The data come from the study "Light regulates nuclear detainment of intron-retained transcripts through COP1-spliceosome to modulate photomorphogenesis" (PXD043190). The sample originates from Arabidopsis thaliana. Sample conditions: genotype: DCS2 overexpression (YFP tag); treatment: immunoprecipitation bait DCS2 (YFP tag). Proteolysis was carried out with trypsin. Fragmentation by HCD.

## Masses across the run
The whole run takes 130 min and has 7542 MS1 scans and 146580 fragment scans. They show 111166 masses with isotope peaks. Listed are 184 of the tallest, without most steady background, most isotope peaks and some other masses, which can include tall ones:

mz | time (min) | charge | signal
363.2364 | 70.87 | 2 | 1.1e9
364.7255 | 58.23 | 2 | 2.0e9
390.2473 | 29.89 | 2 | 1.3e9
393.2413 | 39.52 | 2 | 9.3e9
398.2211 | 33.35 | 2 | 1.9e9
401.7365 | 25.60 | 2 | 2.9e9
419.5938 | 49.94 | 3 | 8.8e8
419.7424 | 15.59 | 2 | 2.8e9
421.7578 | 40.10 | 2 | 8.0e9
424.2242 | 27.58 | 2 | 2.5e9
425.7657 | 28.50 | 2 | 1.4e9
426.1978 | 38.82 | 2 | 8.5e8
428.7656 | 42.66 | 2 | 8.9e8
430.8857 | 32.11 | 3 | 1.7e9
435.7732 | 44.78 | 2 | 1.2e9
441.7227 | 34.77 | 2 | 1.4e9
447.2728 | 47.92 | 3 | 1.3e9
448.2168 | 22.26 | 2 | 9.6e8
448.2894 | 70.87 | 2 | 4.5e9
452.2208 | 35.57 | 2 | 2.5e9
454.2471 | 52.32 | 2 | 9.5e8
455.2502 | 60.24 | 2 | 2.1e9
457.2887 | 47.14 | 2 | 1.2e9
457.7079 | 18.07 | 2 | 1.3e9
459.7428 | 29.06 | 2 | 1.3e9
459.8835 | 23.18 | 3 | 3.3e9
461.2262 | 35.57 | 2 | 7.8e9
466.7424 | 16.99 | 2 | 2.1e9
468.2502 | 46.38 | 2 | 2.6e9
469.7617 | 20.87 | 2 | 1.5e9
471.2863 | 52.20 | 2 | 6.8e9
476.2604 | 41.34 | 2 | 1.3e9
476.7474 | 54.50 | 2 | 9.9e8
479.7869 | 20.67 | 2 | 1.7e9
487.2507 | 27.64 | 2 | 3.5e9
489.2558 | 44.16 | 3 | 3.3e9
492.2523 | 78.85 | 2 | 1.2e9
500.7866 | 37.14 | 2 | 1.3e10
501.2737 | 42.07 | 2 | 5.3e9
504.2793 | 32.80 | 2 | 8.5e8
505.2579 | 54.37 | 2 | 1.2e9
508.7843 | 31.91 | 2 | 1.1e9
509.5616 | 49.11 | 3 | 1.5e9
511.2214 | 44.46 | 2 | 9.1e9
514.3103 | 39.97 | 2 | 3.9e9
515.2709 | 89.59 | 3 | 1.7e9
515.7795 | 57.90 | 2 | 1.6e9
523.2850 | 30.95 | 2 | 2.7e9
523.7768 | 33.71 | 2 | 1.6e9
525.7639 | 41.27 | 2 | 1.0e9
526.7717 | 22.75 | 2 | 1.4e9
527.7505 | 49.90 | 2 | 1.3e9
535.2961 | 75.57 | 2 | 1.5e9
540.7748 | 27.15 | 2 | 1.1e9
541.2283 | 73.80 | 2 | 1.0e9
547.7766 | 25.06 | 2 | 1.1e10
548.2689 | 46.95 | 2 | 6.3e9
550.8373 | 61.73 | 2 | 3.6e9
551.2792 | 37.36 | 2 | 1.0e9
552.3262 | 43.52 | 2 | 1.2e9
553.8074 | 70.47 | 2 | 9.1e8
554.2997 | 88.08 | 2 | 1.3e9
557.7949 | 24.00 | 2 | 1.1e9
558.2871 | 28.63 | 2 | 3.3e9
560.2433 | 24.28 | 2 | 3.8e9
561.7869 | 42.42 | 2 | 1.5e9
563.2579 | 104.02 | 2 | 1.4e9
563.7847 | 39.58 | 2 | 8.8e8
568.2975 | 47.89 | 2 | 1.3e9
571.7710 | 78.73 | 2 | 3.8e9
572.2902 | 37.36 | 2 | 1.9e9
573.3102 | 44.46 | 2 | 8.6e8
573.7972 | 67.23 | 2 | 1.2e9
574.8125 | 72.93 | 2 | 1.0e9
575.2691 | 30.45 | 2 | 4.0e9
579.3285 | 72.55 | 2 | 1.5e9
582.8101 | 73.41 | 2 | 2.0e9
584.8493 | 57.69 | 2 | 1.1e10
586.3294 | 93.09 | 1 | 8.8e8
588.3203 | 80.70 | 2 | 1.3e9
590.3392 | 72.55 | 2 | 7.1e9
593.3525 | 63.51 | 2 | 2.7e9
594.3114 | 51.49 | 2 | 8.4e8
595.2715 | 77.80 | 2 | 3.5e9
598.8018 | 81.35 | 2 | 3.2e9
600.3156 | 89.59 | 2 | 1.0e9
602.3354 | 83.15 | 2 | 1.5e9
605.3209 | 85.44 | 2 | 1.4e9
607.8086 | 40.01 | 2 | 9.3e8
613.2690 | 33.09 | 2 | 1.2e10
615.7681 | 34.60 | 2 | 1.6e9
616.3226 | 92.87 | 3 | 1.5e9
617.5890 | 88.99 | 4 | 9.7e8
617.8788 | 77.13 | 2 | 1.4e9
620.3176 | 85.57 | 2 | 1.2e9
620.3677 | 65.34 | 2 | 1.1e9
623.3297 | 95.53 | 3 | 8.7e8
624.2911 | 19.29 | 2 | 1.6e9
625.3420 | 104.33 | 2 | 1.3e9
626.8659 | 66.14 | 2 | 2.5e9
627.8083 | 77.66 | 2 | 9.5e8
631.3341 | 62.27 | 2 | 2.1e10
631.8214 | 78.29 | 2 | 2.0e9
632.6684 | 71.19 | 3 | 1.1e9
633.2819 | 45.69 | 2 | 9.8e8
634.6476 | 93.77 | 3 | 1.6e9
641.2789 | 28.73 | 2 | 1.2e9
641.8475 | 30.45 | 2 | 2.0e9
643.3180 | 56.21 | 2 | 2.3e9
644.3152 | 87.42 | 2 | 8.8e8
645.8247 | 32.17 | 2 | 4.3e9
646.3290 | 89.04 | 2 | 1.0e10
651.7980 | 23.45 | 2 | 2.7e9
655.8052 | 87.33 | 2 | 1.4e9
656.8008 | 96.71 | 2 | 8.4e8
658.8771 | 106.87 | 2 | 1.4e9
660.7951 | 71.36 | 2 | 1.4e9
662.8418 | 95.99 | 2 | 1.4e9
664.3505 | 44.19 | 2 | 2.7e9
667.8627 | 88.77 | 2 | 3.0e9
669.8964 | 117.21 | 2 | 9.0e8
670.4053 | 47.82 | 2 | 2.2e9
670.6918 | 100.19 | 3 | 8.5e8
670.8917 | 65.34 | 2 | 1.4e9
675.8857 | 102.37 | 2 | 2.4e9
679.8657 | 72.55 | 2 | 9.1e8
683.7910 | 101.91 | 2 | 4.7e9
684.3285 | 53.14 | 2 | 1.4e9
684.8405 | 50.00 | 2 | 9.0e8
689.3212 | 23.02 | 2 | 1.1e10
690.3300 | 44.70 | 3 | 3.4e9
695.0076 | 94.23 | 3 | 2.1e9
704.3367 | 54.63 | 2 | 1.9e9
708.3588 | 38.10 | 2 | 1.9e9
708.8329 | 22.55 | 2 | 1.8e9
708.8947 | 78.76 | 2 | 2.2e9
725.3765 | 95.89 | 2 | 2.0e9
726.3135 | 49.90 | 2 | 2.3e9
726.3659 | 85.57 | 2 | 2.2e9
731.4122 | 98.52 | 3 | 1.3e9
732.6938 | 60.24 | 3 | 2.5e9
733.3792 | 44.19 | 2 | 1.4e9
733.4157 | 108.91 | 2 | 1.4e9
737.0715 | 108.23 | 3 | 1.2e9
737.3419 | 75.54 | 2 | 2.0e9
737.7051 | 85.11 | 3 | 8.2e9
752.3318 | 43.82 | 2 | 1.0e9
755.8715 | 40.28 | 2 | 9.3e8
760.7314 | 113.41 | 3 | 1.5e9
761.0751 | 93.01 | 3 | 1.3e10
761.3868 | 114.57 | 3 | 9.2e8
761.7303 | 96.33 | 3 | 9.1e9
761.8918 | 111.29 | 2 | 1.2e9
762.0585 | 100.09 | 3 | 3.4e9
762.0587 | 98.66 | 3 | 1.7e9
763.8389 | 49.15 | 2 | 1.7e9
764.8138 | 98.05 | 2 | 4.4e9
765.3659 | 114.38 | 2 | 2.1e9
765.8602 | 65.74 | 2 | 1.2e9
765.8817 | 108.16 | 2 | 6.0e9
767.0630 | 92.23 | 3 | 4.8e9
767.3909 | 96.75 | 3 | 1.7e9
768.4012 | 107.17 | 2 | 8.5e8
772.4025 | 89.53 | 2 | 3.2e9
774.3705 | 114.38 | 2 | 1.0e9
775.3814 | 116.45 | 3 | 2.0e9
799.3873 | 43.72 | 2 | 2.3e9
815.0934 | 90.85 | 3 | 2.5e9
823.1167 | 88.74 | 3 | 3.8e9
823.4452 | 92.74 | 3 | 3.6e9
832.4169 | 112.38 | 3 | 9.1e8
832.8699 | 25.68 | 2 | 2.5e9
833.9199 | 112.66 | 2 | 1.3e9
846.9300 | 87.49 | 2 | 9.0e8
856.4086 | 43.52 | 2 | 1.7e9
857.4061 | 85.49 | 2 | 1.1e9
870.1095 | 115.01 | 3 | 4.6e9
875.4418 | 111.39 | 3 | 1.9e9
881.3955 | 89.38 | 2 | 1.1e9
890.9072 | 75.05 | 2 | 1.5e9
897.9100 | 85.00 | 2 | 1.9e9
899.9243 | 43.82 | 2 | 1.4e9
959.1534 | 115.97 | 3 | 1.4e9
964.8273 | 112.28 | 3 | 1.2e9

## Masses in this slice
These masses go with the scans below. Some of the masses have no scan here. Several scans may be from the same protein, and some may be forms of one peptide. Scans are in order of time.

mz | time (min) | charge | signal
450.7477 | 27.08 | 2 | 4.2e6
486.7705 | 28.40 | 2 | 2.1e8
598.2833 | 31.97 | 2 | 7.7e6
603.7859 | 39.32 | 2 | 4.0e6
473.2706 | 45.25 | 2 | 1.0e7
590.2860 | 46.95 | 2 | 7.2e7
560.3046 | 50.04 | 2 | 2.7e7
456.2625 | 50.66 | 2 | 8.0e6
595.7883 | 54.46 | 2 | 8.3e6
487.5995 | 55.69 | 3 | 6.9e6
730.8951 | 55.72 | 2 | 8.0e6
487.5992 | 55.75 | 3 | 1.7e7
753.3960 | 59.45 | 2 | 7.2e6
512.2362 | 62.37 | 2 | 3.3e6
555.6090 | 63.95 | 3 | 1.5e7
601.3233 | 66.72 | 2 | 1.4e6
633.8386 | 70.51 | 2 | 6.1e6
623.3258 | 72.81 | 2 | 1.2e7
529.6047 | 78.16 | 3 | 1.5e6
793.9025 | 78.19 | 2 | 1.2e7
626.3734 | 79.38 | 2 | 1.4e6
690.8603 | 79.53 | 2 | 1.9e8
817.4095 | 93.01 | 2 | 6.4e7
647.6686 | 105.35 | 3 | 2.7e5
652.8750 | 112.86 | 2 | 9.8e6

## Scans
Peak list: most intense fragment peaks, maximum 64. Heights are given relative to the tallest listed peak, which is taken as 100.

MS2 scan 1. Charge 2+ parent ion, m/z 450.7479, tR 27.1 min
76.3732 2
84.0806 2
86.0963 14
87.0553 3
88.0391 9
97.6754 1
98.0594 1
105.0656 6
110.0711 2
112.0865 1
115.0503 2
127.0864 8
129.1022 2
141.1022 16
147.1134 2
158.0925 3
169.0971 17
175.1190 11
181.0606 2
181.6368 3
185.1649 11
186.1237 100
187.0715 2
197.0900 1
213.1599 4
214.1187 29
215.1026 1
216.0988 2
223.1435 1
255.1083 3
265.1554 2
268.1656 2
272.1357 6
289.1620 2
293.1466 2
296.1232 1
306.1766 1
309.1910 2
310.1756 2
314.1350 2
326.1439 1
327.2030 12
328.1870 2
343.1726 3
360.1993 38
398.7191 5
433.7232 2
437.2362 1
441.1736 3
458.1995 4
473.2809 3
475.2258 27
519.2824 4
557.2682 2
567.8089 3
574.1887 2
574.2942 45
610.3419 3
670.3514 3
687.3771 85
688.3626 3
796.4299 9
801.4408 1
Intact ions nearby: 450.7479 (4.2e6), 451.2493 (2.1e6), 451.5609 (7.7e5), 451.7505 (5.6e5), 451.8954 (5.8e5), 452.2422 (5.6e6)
Peptide: NVLVDANR
Est. probability: 99%
Protein: ATP synthase subunit delta, chloroplastic (ATPD, Q9SSS9)
Explained peaks: 175.1190 = y(1) | 289.1620 = y(2) | 360.1993 = y(3) | 475.2258 = y(4) | 574.2942 = y(5) | 687.3771 = y(6) | 214.1187 = b(2) | 327.2030 = b(3) | 158.0925 = y(1)-NH3 | 272.1357 = y(2)-NH3 | 343.1726 = y(3)-NH3 | 458.1995 = y(4)-NH3 | 557.2682 = y(5)-NH3 | 670.3514 = y(6)-NH3 | 197.0900 = b(2)-NH3 | 309.1910 = b(3)-H2O | 310.1756 = b(3)-NH3 | 87.0553 = a(1) | 186.1237 = a(2) | 185.1649 = VL-CO internal | 187.0715 = DA internal | 213.1599 = VL internal | 215.1026 = VD internal | 328.1870 = LVD internal | 86.0963 = imm. L/I | 88.0391 = imm. D | 112.0865 = imm. R-NH3

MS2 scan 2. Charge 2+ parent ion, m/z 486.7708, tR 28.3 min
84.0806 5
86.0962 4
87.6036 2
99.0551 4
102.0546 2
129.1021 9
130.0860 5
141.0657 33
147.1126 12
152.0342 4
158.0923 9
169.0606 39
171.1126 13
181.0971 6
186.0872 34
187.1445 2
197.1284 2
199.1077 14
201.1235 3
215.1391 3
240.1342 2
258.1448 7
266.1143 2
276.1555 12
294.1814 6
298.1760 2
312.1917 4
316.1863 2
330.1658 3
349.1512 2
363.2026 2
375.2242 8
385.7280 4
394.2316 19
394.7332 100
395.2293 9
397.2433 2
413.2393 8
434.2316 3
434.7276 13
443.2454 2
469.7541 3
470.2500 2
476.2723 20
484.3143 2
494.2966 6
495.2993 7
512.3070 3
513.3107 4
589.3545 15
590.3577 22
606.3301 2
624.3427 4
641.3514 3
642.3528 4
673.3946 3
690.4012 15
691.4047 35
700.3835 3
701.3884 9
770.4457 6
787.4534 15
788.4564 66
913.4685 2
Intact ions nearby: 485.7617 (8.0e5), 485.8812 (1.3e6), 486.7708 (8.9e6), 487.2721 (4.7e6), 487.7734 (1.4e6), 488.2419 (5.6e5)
Peptide: ANPTITVEK
Est. probability: 99%
Protein: ATP synthase subunit delta, chloroplastic (ATPD, Q9SSS9)
Explained peaks: 147.1126 = y(1) | 276.1555 = y(2) | 375.2242 = y(3) | 476.2723 = y(4) | 589.3545 = y(5) | 690.4012 = y(6) | 787.4534 = y(7) | 394.2316 = y(7)++ | 186.0872 = b(2) | 129.1021 = y(1)-H2O | 130.0860 = y(1)-NH3 | 258.1448 = y(2)-H2O | 169.0606 = b(2)-NH3 | 266.1143 = b(3)-NH3 | 158.0923 = a(2) | 294.1814 = PTI-H2O internal | 298.1760 = TIT-H2O internal | 312.1917 = PTI internal | 316.1863 = TIT internal | 330.1658 = TVE internal | 413.2393 = PTIT internal | 512.3070 = PTITV internal | 641.3514 = PTITVE internal | 84.0806 = imm. K-NH3 | 86.0962 = imm. L/I | 102.0546 = imm. E

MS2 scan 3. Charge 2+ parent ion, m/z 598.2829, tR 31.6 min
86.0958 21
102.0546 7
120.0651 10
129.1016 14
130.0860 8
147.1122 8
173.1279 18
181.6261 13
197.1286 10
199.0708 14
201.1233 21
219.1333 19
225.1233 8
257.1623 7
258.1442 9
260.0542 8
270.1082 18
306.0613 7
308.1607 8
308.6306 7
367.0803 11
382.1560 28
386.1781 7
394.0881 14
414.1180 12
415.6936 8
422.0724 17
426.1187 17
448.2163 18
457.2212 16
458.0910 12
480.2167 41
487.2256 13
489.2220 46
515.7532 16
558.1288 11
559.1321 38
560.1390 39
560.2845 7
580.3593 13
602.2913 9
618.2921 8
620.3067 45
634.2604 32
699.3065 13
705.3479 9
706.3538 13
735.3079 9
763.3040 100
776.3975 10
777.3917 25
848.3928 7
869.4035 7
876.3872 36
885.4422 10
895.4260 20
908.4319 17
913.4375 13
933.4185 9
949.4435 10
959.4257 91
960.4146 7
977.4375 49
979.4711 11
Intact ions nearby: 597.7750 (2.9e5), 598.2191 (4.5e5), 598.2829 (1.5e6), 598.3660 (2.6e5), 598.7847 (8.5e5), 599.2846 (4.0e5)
Peptide: RNDTM(+15.99)ELTVT
Est. probability: 99%
Protein: ATP synthase subunit delta, chloroplastic (ATPD, Q9SSS9)
Explained peaks: 120.0651 = y(1) | 219.1333 = y(2) | 386.1781 = b(3) | 487.2256 = b(4) | 634.2604 = b(5) | 763.3040 = b(6) | 382.1560 = b(6)++ | 876.3872 = b(7) | 977.4375 = b(8) | 489.2220 = b(8)++ | 102.0546 = y(1)-H2O | 201.1233 = y(2)-H2O | 308.6306 = b(5)-H2O++ | 699.3065 = b(6)-CH4SO | 913.4375 = b(8)-CH4SO | 959.4257 = b(8)-H2O | 960.4146 = b(8)-NH3 | 480.2167 = b(8)-H2O++ | 735.3079 = a(6) | 848.3928 = a(7) | 949.4435 = a(8) | 86.0958 = imm. L/I

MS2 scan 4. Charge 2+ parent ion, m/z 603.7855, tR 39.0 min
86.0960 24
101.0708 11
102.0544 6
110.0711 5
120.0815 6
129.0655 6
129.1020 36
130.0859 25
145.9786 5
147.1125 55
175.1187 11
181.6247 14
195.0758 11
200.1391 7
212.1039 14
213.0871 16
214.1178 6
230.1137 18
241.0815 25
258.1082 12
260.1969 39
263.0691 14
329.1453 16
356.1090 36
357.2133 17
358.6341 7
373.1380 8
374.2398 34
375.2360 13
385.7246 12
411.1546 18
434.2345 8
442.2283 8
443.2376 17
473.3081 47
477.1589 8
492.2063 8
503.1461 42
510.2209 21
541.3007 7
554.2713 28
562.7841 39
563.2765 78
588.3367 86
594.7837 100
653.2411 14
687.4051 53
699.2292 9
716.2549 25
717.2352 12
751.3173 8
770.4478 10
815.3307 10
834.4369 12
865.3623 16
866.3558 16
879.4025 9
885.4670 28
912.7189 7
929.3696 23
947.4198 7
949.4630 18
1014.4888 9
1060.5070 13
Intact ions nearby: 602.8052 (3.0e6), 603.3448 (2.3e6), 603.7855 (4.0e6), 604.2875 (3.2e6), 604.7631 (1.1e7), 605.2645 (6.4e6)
Peptide: QEDM(+15.99)VDVNLK
Est. probability: 99%
Protein: Ras-related protein RABH1b (RABH1B, O80501) (or a close relative)
Explained peaks: 147.1125 = y(1) | 260.1969 = y(2) | 374.2398 = y(3) | 473.3081 = y(4) | 588.3367 = y(5) | 687.4051 = y(6) | 834.4369 = y(7) | 949.4630 = y(8) | 258.1082 = b(2) | 373.1380 = b(3) | 129.1020 = y(1)-H2O | 130.0859 = y(1)-NH3 | 357.2133 = y(3)-NH3 | 885.4670 = y(8)-CH4SO | 1060.5070 = y(9)-H2O | 241.0815 = b(2)-NH3 | 356.1090 = b(3)-NH3 | 503.1461 = b(4)-NH3 | 716.2549 = b(6)-H2O | 717.2352 = b(6)-NH3 | 815.3307 = b(7)-H2O | 929.3696 = b(8)-H2O | 101.0708 = a(1) | 230.1137 = a(2) | 594.7837 = parent-H2O++ | 214.1178 = VN internal | 263.0691 = DM(+15.99) internal | 329.1453 = DVN internal | 442.2283 = DVNL internal | 86.0960 = imm. L/I | 102.0544 = imm. E

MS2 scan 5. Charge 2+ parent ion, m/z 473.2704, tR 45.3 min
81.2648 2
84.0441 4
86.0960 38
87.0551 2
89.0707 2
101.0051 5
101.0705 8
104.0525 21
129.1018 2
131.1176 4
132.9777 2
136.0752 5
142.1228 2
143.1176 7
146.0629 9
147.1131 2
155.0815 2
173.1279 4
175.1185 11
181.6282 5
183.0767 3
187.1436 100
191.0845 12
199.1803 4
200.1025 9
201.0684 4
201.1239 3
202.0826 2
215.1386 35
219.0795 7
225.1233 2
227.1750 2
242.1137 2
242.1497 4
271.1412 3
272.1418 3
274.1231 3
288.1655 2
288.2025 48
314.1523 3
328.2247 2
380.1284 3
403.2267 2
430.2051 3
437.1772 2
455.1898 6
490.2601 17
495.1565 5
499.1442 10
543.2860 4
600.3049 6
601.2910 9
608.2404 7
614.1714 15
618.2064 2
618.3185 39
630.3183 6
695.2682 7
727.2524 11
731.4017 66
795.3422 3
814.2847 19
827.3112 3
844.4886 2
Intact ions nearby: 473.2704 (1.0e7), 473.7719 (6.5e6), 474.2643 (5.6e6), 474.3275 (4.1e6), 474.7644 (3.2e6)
Peptide: TLLQSDLR
Est. probability: 99%
Protein: hypothetical protein (At1g75460, A0A178W5M9)
Explained peaks: 175.1185 = y(1) | 288.2025 = y(2) | 403.2267 = y(3) | 490.2601 = y(4) | 618.3185 = y(5) | 731.4017 = y(6) | 844.4886 = y(7) | 215.1386 = b(2) | 328.2247 = b(3) | 600.3049 = y(5)-H2O | 601.2910 = y(5)-NH3 | 187.1436 = a(2) | 199.1803 = LL-CO internal | 227.1750 = LL internal | 242.1497 = LQ internal | 84.0441 = imm. Q-NH3 | 86.0960 = imm. L/I | 101.0705 = imm. Q

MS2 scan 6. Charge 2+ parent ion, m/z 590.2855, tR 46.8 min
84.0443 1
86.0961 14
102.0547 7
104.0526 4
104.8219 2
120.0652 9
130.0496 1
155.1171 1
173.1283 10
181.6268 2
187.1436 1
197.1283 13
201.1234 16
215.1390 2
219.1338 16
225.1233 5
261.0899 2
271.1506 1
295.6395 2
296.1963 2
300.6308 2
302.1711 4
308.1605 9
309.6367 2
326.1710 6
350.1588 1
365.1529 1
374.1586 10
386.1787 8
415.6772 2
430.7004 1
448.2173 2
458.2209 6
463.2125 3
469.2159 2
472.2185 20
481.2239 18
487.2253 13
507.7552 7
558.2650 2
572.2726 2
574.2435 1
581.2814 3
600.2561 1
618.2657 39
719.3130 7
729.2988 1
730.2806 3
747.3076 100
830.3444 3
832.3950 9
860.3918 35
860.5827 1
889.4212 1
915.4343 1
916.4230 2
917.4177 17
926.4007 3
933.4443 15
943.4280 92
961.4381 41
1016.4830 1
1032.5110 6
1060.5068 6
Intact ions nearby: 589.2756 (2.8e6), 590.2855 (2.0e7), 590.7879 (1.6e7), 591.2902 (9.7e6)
Relative to scan 3, this peptide measures about 15.99 Da lighter. Recurring here: that scan's b(3), b(4), y(1) and y(2). Shifted by that mass, divided by the ion's charge: that scan's b(5) to 618.2657, b(6) to 747.3076, b(6)++ to 374.1586, b(7) to 860.3918, b(8) to 961.4381.
Peptide: RNDTMELTVT
Est. probability: 99%
Protein: ATP synthase subunit delta, chloroplastic (ATPD, Q9SSS9)
Explained peaks: 120.0652 = y(1) | 219.1338 = y(2) | 271.1506 = b(2) | 386.1787 = b(3) | 487.2253 = b(4) | 618.2657 = b(5) | 309.6367 = b(5)++ | 747.3076 = b(6) | 374.1586 = b(6)++ | 860.3918 = b(7) | 430.7004 = b(7)++ | 961.4381 = b(8) | 481.2239 = b(8)++ | 1060.5068 = b(9) | 102.0547 = y(1)-H2O | 201.1234 = y(2)-H2O | 302.1711 = y(3)-H2O | 469.2159 = b(4)-H2O | 600.2561 = b(5)-H2O | 300.6308 = b(5)-H2O++ | 729.2988 = b(6)-H2O | 730.2806 = b(6)-NH3 | 365.1529 = b(6)-H2O++ | 943.4280 = b(8)-H2O | 472.2185 = b(8)-H2O++ | 719.3130 = a(6) | 832.3950 = a(7) | 933.4443 = a(8) | 1032.5110 = a(9) | 581.2814 = parent-H2O++ | 187.1436 = LT-CO internal | 197.1283 = LT-H2O internal | 215.1390 = LT internal | 261.0899 = ME internal | 84.0443 = imm. E-H2O | 86.0961 = imm. L/I | 104.0526 = imm. M

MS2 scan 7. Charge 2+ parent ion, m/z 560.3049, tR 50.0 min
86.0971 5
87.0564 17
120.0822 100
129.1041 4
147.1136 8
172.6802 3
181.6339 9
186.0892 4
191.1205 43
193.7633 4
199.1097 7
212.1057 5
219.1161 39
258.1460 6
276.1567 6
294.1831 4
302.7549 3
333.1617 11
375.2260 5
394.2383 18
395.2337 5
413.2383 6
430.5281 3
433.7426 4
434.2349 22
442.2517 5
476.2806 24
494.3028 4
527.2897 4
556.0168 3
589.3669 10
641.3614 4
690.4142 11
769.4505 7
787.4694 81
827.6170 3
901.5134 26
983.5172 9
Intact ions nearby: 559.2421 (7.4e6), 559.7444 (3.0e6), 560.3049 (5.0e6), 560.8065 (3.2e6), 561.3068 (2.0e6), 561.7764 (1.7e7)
Relative to scan 2, this peptide measures about 147.07 Da heavier. Recurring here: that scan's y(1), y(2), y(3), y(4), y(5), y(6), y(7) and y(7)++. Shifted by that mass: that scan's b(2) to 333.1617 (b(3) here).
Peptide: FANPTITVEK
Est. probability: 99%
Protein: ATP synthase subunit delta, chloroplastic (ATPD, Q9SSS9)
Explained peaks: 147.1136 = y(1) | 276.1567 = y(2) | 375.2260 = y(3) | 476.2806 = y(4) | 589.3669 = y(5) | 690.4142 = y(6) | 787.4694 = y(7) | 394.2383 = y(7)++ | 901.5134 = y(8) | 219.1161 = b(2) | 333.1617 = b(3) | 129.1041 = y(1)-H2O | 258.1460 = y(2)-H2O | 769.4505 = y(7)-H2O | 442.2517 = y(8)-H2O++ | 191.1205 = a(2) | 186.0892 = AN internal | 199.1097 = PT internal | 212.1057 = NP internal | 641.3614 = PTITVE internal | 86.0971 = imm. L/I | 87.0564 = imm. N | 120.0822 = imm. F

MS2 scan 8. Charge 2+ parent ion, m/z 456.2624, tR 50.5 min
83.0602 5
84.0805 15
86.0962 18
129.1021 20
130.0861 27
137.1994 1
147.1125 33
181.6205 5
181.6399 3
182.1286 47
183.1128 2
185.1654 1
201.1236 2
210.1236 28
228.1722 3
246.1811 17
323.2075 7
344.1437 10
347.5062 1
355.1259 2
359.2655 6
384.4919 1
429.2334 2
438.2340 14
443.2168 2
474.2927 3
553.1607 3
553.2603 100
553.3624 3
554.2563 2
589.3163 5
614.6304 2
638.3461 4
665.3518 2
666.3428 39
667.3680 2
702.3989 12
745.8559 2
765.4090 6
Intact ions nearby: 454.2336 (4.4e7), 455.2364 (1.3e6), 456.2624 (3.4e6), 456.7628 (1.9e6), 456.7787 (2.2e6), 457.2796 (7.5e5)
Peptide: not identified

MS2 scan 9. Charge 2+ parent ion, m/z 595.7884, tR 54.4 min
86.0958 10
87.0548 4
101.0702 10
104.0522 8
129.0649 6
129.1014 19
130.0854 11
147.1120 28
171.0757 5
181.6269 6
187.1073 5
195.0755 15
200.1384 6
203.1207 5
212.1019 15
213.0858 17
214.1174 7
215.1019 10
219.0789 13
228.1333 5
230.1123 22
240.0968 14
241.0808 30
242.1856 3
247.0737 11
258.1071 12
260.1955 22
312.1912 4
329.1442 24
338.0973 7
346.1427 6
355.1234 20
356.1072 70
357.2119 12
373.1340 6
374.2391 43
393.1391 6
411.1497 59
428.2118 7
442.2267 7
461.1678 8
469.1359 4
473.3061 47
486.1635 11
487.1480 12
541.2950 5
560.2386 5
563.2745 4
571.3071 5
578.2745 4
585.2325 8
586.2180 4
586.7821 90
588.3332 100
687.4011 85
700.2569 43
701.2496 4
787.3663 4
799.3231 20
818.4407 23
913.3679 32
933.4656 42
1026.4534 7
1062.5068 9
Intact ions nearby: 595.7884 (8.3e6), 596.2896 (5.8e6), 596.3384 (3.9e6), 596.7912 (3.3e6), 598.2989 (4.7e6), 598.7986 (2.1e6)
Against scan 4, this peptide measures about 15.99 Da lighter. Recurring here: that scan's b(2), b(3), y(1), y(2), y(3), y(4), y(5) and y(6). Moved by the same mass: that scan's y(7) to 818.4407, y(8) to 933.4656.
Peptide: QEDMVDVNLK
Est. probability: 99%
Protein: Ras-related protein RABH1b (RABH1B, O80501) (or a close relative)
Explained peaks: 147.1120 = y(1) | 260.1955 = y(2) | 374.2391 = y(3) | 473.3061 = y(4) | 588.3332 = y(5) | 687.4011 = y(6) | 818.4407 = y(7) | 933.4656 = y(8) | 1062.5068 = y(9) | 258.1071 = b(2) | 373.1340 = b(3) | 129.1014 = y(1)-H2O | 130.0854 = y(1)-NH3 | 242.1856 = y(2)-H2O | 357.2119 = y(3)-NH3 | 571.3071 = y(5)-NH3 | 240.0968 = b(2)-H2O | 241.0808 = b(2)-NH3 | 355.1234 = b(3)-H2O | 356.1072 = b(3)-NH3 | 486.1635 = b(4)-H2O | 487.1480 = b(4)-NH3 | 585.2325 = b(5)-H2O | 586.2180 = b(5)-NH3 | 700.2569 = b(6)-H2O | 799.3231 = b(7)-H2O | 913.3679 = b(8)-H2O | 1026.4534 = b(9)-H2O | 101.0702 = a(1) | 230.1123 = a(2) | 586.7821 = parent-H2O++ | 187.1073 = VD-CO internal | 200.1384 = NL-CO internal | 214.1174 = VN internal | 215.1019 = VD internal | 219.0789 = DM-CO internal | 228.1333 = NL internal | 247.0737 = DM internal | 329.1442 = DVN internal | 346.1427 = DMV internal | 428.2118 = VDVN internal | 442.2267 = DVNL internal | 461.1678 = DMVD internal | 86.0958 = imm. L/I | 87.0548 = imm. N | 104.0522 = imm. M

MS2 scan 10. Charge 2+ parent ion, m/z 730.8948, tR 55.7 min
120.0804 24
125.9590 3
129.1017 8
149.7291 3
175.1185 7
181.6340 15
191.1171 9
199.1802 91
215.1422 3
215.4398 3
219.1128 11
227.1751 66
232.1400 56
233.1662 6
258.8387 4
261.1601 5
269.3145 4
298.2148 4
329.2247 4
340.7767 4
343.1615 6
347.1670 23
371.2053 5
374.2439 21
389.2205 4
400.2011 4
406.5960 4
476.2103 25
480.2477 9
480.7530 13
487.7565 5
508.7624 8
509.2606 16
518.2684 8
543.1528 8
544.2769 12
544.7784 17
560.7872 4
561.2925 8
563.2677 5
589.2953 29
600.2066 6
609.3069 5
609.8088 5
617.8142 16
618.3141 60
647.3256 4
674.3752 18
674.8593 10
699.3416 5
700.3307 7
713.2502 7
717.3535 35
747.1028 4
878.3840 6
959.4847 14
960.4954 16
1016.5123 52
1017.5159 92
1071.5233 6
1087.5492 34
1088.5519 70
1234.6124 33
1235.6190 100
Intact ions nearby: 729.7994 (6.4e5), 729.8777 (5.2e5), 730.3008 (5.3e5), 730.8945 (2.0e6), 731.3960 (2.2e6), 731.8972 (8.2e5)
Peptide: LIFAGK(+114.04)QLEDGR
Est. probability: 99%
Protein: Ubiquitin-NEDD8-like protein RUB2 (RUB2, Q8RUC6) (or a close relative)
Explained peaks: 175.1185 = y(1) | 232.1400 = y(2) | 347.1670 = y(3) | 476.2103 = y(4) | 589.2953 = y(5) | 717.3535 = y(6) | 959.4847 = y(7) | 480.2477 = y(7)++ | 1016.5123 = y(8) | 508.7624 = y(8)++ | 1087.5492 = y(9) | 544.2769 = y(9)++ | 1234.6124 = y(10) | 617.8142 = y(10)++ | 227.1751 = b(2) | 374.2439 = b(3) | 699.3416 = y(6)-H2O | 700.3307 = y(6)-NH3 | 199.1802 = a(2) | 191.1171 = FA-CO internal | 219.1128 = FA internal | 233.1662 = IF-CO internal | 261.1601 = IF internal | 371.2053 = K(+114.04)Q internal | 389.2205 = IFAG internal | 518.2684 = FAGK(+114.04) internal | 120.0804 = imm. F | 960.4954 = y(7) isotope

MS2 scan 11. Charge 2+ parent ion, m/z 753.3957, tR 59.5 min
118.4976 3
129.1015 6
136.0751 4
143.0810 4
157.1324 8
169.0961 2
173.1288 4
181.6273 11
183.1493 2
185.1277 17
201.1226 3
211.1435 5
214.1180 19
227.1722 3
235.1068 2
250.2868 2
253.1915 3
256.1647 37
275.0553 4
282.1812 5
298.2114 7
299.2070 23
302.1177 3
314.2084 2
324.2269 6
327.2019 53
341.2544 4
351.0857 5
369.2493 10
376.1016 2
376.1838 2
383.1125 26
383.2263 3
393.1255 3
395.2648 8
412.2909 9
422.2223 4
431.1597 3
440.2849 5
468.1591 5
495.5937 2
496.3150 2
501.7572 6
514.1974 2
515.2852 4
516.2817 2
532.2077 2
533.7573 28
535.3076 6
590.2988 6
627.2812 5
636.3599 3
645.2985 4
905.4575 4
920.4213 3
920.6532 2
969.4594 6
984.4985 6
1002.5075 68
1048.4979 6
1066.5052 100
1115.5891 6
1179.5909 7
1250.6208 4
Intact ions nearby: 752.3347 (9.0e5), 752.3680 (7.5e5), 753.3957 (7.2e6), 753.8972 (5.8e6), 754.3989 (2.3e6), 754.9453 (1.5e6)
Peptide: IAAALPGM(+15.99)ETLSSTK
Est. probability: 99%
Protein: Ras-related protein RABH1b (RABH1B, O80501) (or a close relative)
Explained peaks: 422.2223 = y(4) | 535.3076 = y(5) | 636.3599 = y(6) | 969.4594 = y(9) | 1066.5052 = y(10) | 533.7573 = y(10)++ | 1179.5909 = y(11) | 590.2988 = y(11)++ | 1250.6208 = y(12) | 185.1277 = b(2) | 256.1647 = b(3) | 327.2019 = b(4) | 440.2849 = b(5) | 129.1015 = y(1)-H2O | 905.4575 = y(9)-CH4SO | 1002.5075 = y(10)-CH4SO | 1048.4979 = y(10)-H2O | 501.7572 = y(10)-CH4SO++ | 1115.5891 = y(11)-CH4SO | 157.1324 = a(2) | 299.2070 = a(4) | 412.2909 = a(5) | 143.0810 = AA internal | 173.1288 = LS-CO internal | 183.1493 = LP-CO internal | 201.1226 = LS internal | 211.1435 = LP internal | 214.1180 = AAA internal | 282.1812 = ALP internal | 302.1177 = PGM(+15.99) internal | 431.1597 = PGM(+15.99)E internal | 532.2077 = PGM(+15.99)ET internal

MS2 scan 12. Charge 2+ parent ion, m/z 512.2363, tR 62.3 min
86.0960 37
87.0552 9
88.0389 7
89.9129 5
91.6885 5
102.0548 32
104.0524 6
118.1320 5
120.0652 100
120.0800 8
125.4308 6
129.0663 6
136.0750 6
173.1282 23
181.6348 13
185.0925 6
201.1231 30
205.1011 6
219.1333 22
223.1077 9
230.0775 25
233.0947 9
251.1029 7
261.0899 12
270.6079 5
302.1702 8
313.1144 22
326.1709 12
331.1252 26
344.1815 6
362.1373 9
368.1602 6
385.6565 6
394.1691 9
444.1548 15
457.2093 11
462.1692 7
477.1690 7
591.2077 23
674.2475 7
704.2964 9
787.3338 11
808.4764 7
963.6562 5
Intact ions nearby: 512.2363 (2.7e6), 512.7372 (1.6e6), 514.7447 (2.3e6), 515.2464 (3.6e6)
Against scan 6, this peptide measures about 156.10 Da lighter. The peaks in common include scan 6's y(1) and y(2). Moved by the same mass: that scan's b(3) to 230.0775 (b(2) here), b(4) to 331.1252 (b(3) here), b(5) to 462.1692 (b(4) here), b(6) to 591.2077 (b(5) here), b(7) to 704.2964 (b(6) here).
Peptide: NDTMELTVT
Est. probability: 99%
Protein: ATP synthase subunit delta, chloroplastic (ATPD, Q9SSS9)
Explained peaks: 120.0652 = y(1) | 219.1333 = y(2) | 230.0775 = b(2) | 331.1252 = b(3) | 462.1692 = b(4) | 591.2077 = b(5) | 704.2964 = b(6) | 102.0548 = y(1)-H2O | 201.1231 = y(2)-H2O | 302.1702 = y(3)-H2O | 313.1144 = b(3)-H2O | 444.1548 = b(4)-H2O | 787.3338 = b(7)-H2O | 87.0552 = a(1) | 205.1011 = TM-CO internal | 233.0947 = TM internal | 261.0899 = ME internal | 326.1709 = ELT-H2O internal | 344.1815 = ELT internal | 362.1373 = TME internal | 477.1690 = DTME internal | 86.0960 = imm. L/I | 88.0389 = imm. D | 104.0524 = imm. M

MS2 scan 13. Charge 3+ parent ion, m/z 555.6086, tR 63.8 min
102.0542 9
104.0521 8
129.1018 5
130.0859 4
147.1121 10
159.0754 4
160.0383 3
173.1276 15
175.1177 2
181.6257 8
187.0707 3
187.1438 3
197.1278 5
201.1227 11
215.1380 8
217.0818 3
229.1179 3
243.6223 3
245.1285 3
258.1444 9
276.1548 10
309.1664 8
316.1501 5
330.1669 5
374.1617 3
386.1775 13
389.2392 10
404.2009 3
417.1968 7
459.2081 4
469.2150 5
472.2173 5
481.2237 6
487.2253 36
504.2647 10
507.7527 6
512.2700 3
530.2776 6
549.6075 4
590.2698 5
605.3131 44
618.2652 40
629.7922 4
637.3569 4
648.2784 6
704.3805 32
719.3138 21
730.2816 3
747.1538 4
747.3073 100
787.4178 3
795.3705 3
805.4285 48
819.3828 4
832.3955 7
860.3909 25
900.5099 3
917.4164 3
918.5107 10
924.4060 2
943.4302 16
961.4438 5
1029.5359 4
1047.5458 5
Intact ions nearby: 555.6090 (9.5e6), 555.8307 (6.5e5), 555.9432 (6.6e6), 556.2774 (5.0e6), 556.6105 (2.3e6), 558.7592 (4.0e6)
Against scan 6, the neutral mass is about 485.25 Da heavier. Recurring here: that scan's b(3), b(4), b(5), b(6), b(6)++, b(7), b(8) and b(8)++. Shifted by that mass: that scan's y(1) to 605.3131 (y(5) here), y(2) to 704.3805 (y(6) here).
Peptide: RNDTMELTVTDIEK
Est. probability: 99%
Protein: ATP synthase subunit delta, chloroplastic (ATPD, Q9SSS9)
Explained peaks: 147.1121 = y(1) | 276.1548 = y(2) | 389.2392 = y(3) | 504.2647 = y(4) | 605.3131 = y(5) | 704.3805 = y(6) | 805.4285 = y(7) | 918.5107 = y(8) | 1047.5458 = y(9) | 386.1775 = b(3) | 487.2253 = b(4) | 618.2652 = b(5) | 747.3073 = b(6) | 374.1617 = b(6)++ | 860.3909 = b(7) | 961.4438 = b(8) | 481.2237 = b(8)++ | 129.1018 = y(1)-H2O | 130.0859 = y(1)-NH3 | 258.1444 = y(2)-H2O | 787.4178 = y(7)-H2O | 900.5099 = y(8)-H2O | 1029.5359 = y(9)-H2O | 469.2150 = b(4)-H2O | 730.2816 = b(6)-NH3 | 943.4302 = b(8)-H2O | 472.2173 = b(8)-H2O++ | 629.7922 = b(11)-H2O++ | 590.2698 = a(5) | 719.3138 = a(6) | 832.3955 = a(7) | 549.6075 = parent-H2O+++ | 173.1276 = TV-CO internal | 187.1438 = LT-CO internal | 197.1278 = LT-H2O internal | 201.1227 = TV internal | 215.1380 = LT internal | 217.0818 = DT internal | 229.1179 = DI internal | 316.1501 = VTD internal | 330.1669 = TDI internal | 417.1968 = TVTD internal | 459.2081 = TDIE internal | 102.0542 = imm. E | 104.0521 = imm. M

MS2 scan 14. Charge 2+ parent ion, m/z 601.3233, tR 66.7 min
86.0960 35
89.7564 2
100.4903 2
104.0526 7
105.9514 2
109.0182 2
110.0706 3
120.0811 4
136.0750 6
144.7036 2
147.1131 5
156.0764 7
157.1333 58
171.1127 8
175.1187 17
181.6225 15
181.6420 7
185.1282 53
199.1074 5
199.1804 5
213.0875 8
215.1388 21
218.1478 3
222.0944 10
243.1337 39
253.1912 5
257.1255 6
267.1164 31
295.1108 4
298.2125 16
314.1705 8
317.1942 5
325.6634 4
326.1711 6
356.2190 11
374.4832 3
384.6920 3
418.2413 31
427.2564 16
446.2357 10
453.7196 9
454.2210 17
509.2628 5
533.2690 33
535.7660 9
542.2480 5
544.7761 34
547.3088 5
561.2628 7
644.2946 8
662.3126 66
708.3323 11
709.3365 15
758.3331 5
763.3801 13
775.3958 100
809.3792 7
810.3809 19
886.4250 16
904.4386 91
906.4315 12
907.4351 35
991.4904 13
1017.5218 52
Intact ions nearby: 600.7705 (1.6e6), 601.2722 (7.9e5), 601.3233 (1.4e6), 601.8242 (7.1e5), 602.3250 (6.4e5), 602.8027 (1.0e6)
Peptide: ALLELEDTAAR
Est. probability: 99%
Protein: hypothetical protein (At1g75460, A0A178W5M9)
Explained peaks: 175.1187 = y(1) | 317.1942 = y(3) | 418.2413 = y(4) | 533.2690 = y(5) | 662.3126 = y(6) | 775.3958 = y(7) | 904.4386 = y(8) | 1017.5218 = y(9) | 509.2628 = y(9)++ | 185.1282 = b(2) | 298.2125 = b(3) | 427.2564 = b(4) | 644.2946 = y(6)-H2O | 886.4250 = y(8)-H2O | 157.1333 = a(2) | 215.1388 = LE-CO internal | 243.1337 = LE internal | 356.2190 = LLE internal | 86.0960 = imm. L/I

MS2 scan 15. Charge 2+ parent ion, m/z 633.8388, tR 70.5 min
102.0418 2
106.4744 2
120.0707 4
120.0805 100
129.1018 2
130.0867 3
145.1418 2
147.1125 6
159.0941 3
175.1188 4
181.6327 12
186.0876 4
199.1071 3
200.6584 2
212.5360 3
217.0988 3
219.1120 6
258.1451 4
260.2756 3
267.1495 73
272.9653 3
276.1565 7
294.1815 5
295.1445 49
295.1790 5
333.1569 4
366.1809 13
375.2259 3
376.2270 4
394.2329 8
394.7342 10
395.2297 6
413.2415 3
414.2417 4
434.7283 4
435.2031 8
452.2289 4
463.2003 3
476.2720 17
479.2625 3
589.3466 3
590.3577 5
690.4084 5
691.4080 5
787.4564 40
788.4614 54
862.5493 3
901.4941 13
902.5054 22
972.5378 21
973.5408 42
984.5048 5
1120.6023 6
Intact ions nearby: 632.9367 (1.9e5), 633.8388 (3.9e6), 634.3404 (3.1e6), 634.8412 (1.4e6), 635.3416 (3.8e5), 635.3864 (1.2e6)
Compared with scan 7, this peptide measures about 147.07 Da heavier. Shared peaks include scan 7's y(1), y(2), y(3), y(4), y(6), y(7), y(7)++ and y(8). Moved by the same mass: scan 7's b(2) to 366.1809 (b(3) here).
Peptide: FFANPTITVEK
Est. probability: 99%
Protein: ATP synthase subunit delta, chloroplastic (ATPD, Q9SSS9)
Explained peaks: 147.1125 = y(1) | 276.1565 = y(2) | 375.2259 = y(3) | 476.2720 = y(4) | 589.3466 = y(5) | 295.1790 = y(5)++ | 690.4084 = y(6) | 787.4564 = y(7) | 394.2329 = y(7)++ | 901.4941 = y(8) | 972.5378 = y(9) | 295.1445 = b(2) | 366.1809 = b(3) | 129.1018 = y(1)-H2O | 130.0867 = y(1)-NH3 | 258.1451 = y(2)-H2O | 463.2003 = b(4)-NH3 | 267.1495 = a(2) | 186.0876 = AN internal | 199.1071 = PT internal | 219.1120 = FA internal | 333.1569 = FAN internal | 413.2415 = PTIT internal | 120.0805 = imm. F

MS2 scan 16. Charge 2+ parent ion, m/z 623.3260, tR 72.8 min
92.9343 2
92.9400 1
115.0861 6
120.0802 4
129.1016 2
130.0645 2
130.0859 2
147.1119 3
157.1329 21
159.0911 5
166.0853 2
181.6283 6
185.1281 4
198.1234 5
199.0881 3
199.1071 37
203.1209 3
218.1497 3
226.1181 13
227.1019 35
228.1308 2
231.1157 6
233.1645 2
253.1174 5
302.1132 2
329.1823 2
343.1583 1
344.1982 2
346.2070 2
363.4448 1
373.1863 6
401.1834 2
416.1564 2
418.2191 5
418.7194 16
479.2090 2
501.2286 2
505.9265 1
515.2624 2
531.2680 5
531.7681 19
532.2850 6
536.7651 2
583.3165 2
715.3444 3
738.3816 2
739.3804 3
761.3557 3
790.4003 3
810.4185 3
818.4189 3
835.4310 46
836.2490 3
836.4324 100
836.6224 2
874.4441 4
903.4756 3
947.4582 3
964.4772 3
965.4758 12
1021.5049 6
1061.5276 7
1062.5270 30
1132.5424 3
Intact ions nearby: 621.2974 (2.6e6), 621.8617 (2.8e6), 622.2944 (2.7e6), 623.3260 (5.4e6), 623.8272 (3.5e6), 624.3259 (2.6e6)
Peptide: no peptide assigned

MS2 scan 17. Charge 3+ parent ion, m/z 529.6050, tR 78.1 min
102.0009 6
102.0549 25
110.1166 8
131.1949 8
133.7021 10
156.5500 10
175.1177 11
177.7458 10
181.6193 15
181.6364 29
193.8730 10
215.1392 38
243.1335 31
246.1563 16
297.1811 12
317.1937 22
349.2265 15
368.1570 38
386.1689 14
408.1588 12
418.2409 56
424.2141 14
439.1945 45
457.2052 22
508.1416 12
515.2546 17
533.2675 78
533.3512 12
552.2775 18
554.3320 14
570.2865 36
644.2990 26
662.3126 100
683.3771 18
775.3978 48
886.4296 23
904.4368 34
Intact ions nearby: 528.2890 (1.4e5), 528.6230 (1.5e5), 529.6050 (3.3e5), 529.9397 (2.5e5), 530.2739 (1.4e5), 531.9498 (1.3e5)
Against scan 14, the neutral mass is about 385.16 Da heavier. The peaks in common include that scan's y(1), y(3), y(4), y(5), y(6), y(7) and y(8). Moved by the same mass: scan 14's b(2) to 570.2865 (b(5) here), b(3) to 683.3771 (b(6) here).
Peptide: EQQALLELEDTAAR
Est. probability: 99%
Protein: hypothetical protein (At1g75460, A0A178W5M9)
Explained peaks: 175.1177 = y(1) | 246.1563 = y(2) | 317.1937 = y(3) | 418.2409 = y(4) | 533.2675 = y(5) | 662.3126 = y(6) | 775.3978 = y(7) | 904.4368 = y(8) | 386.1689 = b(3) | 457.2052 = b(4) | 570.2865 = b(5) | 683.3771 = b(6) | 515.2546 = y(5)-H2O | 644.2990 = y(6)-H2O | 886.4296 = y(8)-H2O | 368.1570 = b(3)-H2O | 439.1945 = b(4)-H2O | 552.2775 = b(5)-H2O | 102.0549 = a(1) | 215.1392 = LE-CO internal | 243.1335 = LE internal

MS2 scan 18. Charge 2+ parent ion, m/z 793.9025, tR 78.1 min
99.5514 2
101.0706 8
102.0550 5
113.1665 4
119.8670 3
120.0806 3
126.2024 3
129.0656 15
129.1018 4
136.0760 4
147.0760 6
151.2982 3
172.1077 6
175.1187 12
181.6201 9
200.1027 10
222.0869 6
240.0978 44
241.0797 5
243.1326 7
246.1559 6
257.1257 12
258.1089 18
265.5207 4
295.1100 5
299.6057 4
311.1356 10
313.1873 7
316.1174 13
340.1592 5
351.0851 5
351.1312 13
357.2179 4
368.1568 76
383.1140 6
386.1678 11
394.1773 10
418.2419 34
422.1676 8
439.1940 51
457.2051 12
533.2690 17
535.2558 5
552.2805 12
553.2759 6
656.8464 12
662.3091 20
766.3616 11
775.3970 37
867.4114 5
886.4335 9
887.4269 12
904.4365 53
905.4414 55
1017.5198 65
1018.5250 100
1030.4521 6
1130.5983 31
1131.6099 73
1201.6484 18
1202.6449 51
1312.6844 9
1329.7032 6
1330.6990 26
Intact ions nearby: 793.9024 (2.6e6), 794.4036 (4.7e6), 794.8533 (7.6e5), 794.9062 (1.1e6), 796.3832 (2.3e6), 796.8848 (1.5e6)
The same neutral mass as scan 17, in a different charge state and at about the same time. Recurring here: that scan's b(4), y(1), y(2), y(4), y(5), y(6), y(7) and y(8).
Peptide: EQQALLELEDTAAR
Est. probability: 99%
Protein: hypothetical protein (At1g75460, A0A178W5M9)
Explained peaks: 175.1187 = y(1) | 246.1559 = y(2) | 418.2419 = y(4) | 533.2690 = y(5) | 662.3091 = y(6) | 775.3970 = y(7) | 904.4365 = y(8) | 1017.5198 = y(9) | 1130.5983 = y(10) | 1201.6484 = y(11) | 1329.7032 = y(12) | 258.1089 = b(2) | 386.1678 = b(3) | 457.2051 = b(4) | 886.4335 = y(8)-H2O | 1312.6844 = y(12)-NH3 | 656.8464 = y(12)-NH3++ | 240.0978 = b(2)-H2O | 241.0797 = b(2)-NH3 | 368.1568 = b(3)-H2O | 439.1940 = b(4)-H2O | 552.2805 = b(5)-H2O | 102.0550 = a(1) | 172.1077 = QA-CO internal | 200.1027 = QA internal | 243.1326 = LE internal | 257.1257 = QQ internal | 313.1873 = QAL internal | 101.0706 = imm. Q | 905.4414 = y(8) isotope

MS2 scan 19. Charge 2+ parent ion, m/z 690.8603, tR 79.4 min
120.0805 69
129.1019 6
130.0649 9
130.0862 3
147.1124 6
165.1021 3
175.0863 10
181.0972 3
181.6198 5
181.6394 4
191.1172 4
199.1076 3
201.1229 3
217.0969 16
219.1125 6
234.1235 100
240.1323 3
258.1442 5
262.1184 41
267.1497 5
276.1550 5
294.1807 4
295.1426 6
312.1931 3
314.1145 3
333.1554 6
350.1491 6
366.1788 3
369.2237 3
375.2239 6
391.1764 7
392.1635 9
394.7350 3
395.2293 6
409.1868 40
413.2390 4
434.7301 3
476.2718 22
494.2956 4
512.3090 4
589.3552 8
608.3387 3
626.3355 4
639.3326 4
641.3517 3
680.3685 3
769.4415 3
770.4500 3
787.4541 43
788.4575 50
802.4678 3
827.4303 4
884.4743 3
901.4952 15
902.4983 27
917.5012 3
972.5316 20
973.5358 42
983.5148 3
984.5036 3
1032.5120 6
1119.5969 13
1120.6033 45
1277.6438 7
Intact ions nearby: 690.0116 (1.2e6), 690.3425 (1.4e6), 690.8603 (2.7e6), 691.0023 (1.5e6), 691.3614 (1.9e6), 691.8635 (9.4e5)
Relative to scan 15, this peptide measures about 114.04 Da heavier. The peaks in common include scan 15's y(1), y(2), y(3), y(4), y(5), y(7), y(8) and y(9). Moved by the same mass: scan 15's b(2) to 409.1868 (b(3) here).
Peptide: NFFANPTITVEK
Est. probability: 99%
Protein: ATP synthase subunit delta, chloroplastic (ATPD, Q9SSS9)
Explained peaks: 147.1124 = y(1) | 276.1550 = y(2) | 375.2239 = y(3) | 476.2718 = y(4) | 589.3552 = y(5) | 787.4541 = y(7) | 901.4952 = y(8) | 972.5316 = y(9) | 1119.5969 = y(10) | 262.1184 = b(2) | 409.1868 = b(3) | 129.1019 = y(1)-H2O | 130.0862 = y(1)-NH3 | 258.1442 = y(2)-H2O | 769.4415 = y(7)-H2O | 884.4743 = y(8)-NH3 | 391.1764 = b(3)-H2O | 392.1635 = b(3)-NH3 | 234.1235 = a(2) | 181.0972 = PT-H2O internal | 191.1172 = FA-CO internal | 199.1076 = PT internal | 201.1229 = TV internal | 219.1125 = FA internal | 267.1497 = FF-CO internal | 294.1807 = PTI-H2O internal | 295.1426 = FF internal | 312.1931 = PTI internal | 333.1554 = FAN internal | 366.1788 = FFA internal | 413.2390 = PTIT internal | 512.3090 = PTITV internal | 641.3517 = PTITVE internal | 120.0805 = imm. F

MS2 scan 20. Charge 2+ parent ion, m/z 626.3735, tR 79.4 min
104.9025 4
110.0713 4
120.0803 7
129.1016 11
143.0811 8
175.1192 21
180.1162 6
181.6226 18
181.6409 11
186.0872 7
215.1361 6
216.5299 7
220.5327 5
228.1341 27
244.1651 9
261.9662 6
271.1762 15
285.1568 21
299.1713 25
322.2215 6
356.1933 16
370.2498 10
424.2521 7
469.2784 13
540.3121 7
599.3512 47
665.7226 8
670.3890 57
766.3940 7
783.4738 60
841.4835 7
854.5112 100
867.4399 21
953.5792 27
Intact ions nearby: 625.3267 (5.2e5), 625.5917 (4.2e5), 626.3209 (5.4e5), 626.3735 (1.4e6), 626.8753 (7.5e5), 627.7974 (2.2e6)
Peptide: IGGAVALAPIVDR
Est. probability: 99%
Protein: Gag-Pol polyprotein/retrotransposon (AXX17_At2g35570, A0A178VSA4)
Explained peaks: 175.1192 = y(1) | 599.3512 = y(5) | 670.3890 = y(6) | 783.4738 = y(7) | 854.5112 = y(8) | 953.5792 = y(9) | 228.1341 = b(3) | 299.1713 = b(4) | 469.2784 = b(6) | 271.1762 = a(4) | 186.0872 = GGA internal | 285.1568 = GGAV internal

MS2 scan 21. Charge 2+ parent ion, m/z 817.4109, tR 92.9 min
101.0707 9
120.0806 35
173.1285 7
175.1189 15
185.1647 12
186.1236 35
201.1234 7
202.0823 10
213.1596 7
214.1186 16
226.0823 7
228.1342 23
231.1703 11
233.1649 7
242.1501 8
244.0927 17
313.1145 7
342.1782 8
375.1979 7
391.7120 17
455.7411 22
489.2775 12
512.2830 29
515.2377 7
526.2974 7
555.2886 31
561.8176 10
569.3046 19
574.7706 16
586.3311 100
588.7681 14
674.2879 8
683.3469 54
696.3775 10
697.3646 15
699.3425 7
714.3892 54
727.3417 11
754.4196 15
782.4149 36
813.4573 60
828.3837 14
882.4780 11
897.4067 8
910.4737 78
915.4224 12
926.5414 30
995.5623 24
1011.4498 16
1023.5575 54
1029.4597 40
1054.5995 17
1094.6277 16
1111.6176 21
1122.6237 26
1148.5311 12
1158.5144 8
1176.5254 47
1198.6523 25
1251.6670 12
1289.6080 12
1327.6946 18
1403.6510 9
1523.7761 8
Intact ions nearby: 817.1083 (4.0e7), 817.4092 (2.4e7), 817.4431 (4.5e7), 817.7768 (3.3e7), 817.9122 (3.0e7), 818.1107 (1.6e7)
Peptide: SSSLQSHTSNFLNVL
Est. probability: 99%
Protein: ATP synthase subunit delta, chloroplastic (ATPD, Q9SSS9)
Explained peaks: 231.1703 = y(2) | 727.3417 = b(7) | 828.3837 = b(8) | 915.4224 = b(9) | 1029.4597 = b(10) | 515.2377 = b(10)++ | 1176.5254 = b(11) | 588.7681 = b(11)++ | 1289.6080 = b(12) | 1403.6510 = b(13) | 213.1596 = y(2)-H2O | 244.0927 = b(3)-H2O | 897.4067 = b(9)-H2O | 1011.4498 = b(10)-H2O | 1158.5144 = b(11)-H2O | 699.3425 = a(7) | 1148.5311 = a(11) | 101.0707 = imm. Q | 120.0806 = imm. F

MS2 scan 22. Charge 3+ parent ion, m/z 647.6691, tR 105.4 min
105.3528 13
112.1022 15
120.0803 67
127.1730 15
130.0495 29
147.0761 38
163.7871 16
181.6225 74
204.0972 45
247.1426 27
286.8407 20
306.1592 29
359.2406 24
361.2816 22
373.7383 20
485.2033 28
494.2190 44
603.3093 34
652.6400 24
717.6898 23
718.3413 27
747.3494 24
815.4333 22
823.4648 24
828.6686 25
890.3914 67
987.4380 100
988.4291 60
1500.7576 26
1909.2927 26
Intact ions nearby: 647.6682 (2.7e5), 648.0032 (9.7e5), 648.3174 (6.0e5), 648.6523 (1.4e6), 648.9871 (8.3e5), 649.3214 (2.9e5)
Peptide: VFLSPLPSLPGDDEDIAR
Est. probability: 90%
Protein: hypothetical protein (AT9943_LOCUS6093, A0A7G2E7W8)
Explained peaks: 359.2406 = y(3) | 603.3093 = y(5) | 718.3413 = y(6) | 890.3914 = y(8) | 987.4380 = y(9) | 494.2190 = y(9)++ | 247.1426 = b(2) | 823.4648 = b(8)-H2O | 120.0803 = imm. F

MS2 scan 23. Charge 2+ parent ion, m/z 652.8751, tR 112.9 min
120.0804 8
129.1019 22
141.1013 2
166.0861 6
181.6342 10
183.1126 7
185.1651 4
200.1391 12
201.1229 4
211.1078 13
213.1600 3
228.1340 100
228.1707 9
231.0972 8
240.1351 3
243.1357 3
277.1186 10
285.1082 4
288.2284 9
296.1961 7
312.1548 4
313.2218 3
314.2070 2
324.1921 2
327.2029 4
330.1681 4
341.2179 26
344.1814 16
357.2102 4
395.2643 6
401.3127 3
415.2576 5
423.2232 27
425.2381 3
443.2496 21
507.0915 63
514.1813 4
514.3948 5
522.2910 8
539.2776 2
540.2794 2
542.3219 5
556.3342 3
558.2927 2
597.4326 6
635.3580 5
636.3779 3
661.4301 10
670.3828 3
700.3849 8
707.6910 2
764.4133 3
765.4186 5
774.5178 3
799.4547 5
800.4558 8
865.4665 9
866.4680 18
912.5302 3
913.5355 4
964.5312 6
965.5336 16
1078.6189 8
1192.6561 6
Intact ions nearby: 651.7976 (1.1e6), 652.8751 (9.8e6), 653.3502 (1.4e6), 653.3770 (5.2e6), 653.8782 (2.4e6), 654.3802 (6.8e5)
Peptide: INIVTEIVKEF
Est. probability: 99%
Protein: ATP synthase subunit delta, chloroplastic (ATPD, Q9SSS9)
Explained peaks: 166.0861 = y(1) | 423.2232 = y(3) | 522.2910 = y(4) | 764.4133 = y(6) | 865.4665 = y(7) | 964.5312 = y(8) | 228.1340 = b(2) | 341.2179 = b(3) | 670.3828 = b(6) | 277.1186 = y(2)-H2O | 211.1078 = b(2)-NH3 | 324.1921 = b(3)-NH3 | 200.1391 = a(2) | 313.2218 = a(3) | 296.1961 = IVT-H2O internal | 312.1548 = VTE-H2O internal | 314.2070 = IVT internal | 327.2029 = NIV internal | 330.1681 = VTE internal | 344.1814 = TEI internal | 357.2102 = VKE internal | 443.2496 = IVTE internal | 120.0804 = imm. F

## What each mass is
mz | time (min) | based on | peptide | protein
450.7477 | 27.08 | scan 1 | NVLVDANR | ATPD
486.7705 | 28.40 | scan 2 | ANPTITVEK | ATPD
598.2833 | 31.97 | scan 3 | RNDTM(+15.99)ELTVT | ATPD
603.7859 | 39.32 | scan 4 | QEDM(+15.99)VDVNLK | RABH1B (or a close relative)
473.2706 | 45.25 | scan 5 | TLLQSDLR | hypothetical protein (A0A178W5M9)
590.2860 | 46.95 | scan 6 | RNDTMELTVT | ATPD
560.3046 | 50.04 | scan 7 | FANPTITVEK | ATPD
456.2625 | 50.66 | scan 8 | no label | -
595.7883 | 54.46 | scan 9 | QEDMVDVNLK | RABH1B (or a close relative)
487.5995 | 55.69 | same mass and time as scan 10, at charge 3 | LIFAGK(+114.04)QLEDGR | RUB2 (or a close relative)
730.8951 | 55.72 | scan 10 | LIFAGK(+114.04)QLEDGR | RUB2 (or a close relative)
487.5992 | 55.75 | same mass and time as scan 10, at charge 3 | LIFAGK(+114.04)QLEDGR | RUB2 (or a close relative)
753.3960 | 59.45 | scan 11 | IAAALPGM(+15.99)ETLSSTK | RABH1B (or a close relative)
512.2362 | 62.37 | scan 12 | NDTMELTVT | ATPD
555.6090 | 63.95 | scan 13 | RNDTMELTVTDIEK | ATPD
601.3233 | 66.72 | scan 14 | ALLELEDTAAR | hypothetical protein (A0A178W5M9)
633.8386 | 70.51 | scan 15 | FFANPTITVEK | ATPD
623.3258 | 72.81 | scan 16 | no label | -
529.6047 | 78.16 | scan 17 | EQQALLELEDTAAR | hypothetical protein (A0A178W5M9)
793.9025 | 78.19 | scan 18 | EQQALLELEDTAAR | hypothetical protein (A0A178W5M9)
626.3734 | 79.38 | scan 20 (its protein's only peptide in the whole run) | IGGAVALAPIVDR | Gag-Pol polyprotein/retrotransposon (A0A178VSA4) (rests on one peptide)
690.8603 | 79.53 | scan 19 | NFFANPTITVEK | ATPD
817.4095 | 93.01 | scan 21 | SSSLQSHTSNFLNVL | ATPD
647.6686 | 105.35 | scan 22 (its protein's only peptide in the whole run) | VFLSPLPSLPGDDEDIAR | hypothetical protein (A0A7G2E7W8) (rests on one peptide)
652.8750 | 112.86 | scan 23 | INIVTEIVKEF | ATPD

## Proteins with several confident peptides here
- Scans 1, 2, 3, 6, 7, 12, 13, 15, 19, 21 and 23: 10 peptides of ATP synthase subunit delta, chloroplastic (ATPD, Q9SSS9). These scans cover residues 65-78, 90-101 and 112-142 of its 234 residues.
- Scans 4, 9 and 11: 2 peptides of Ras-related protein RABH1b (RABH1B, O80501). These scans cover residues 166-190 of its 208 residues. Each could also come from a close relative.
- Scans 5, 14, 17 and 18: 3 peptides of hypothetical protein (At1g75460, A0A178W5M9). These scans cover residues 102-109 and 236-249 of its 278 residues.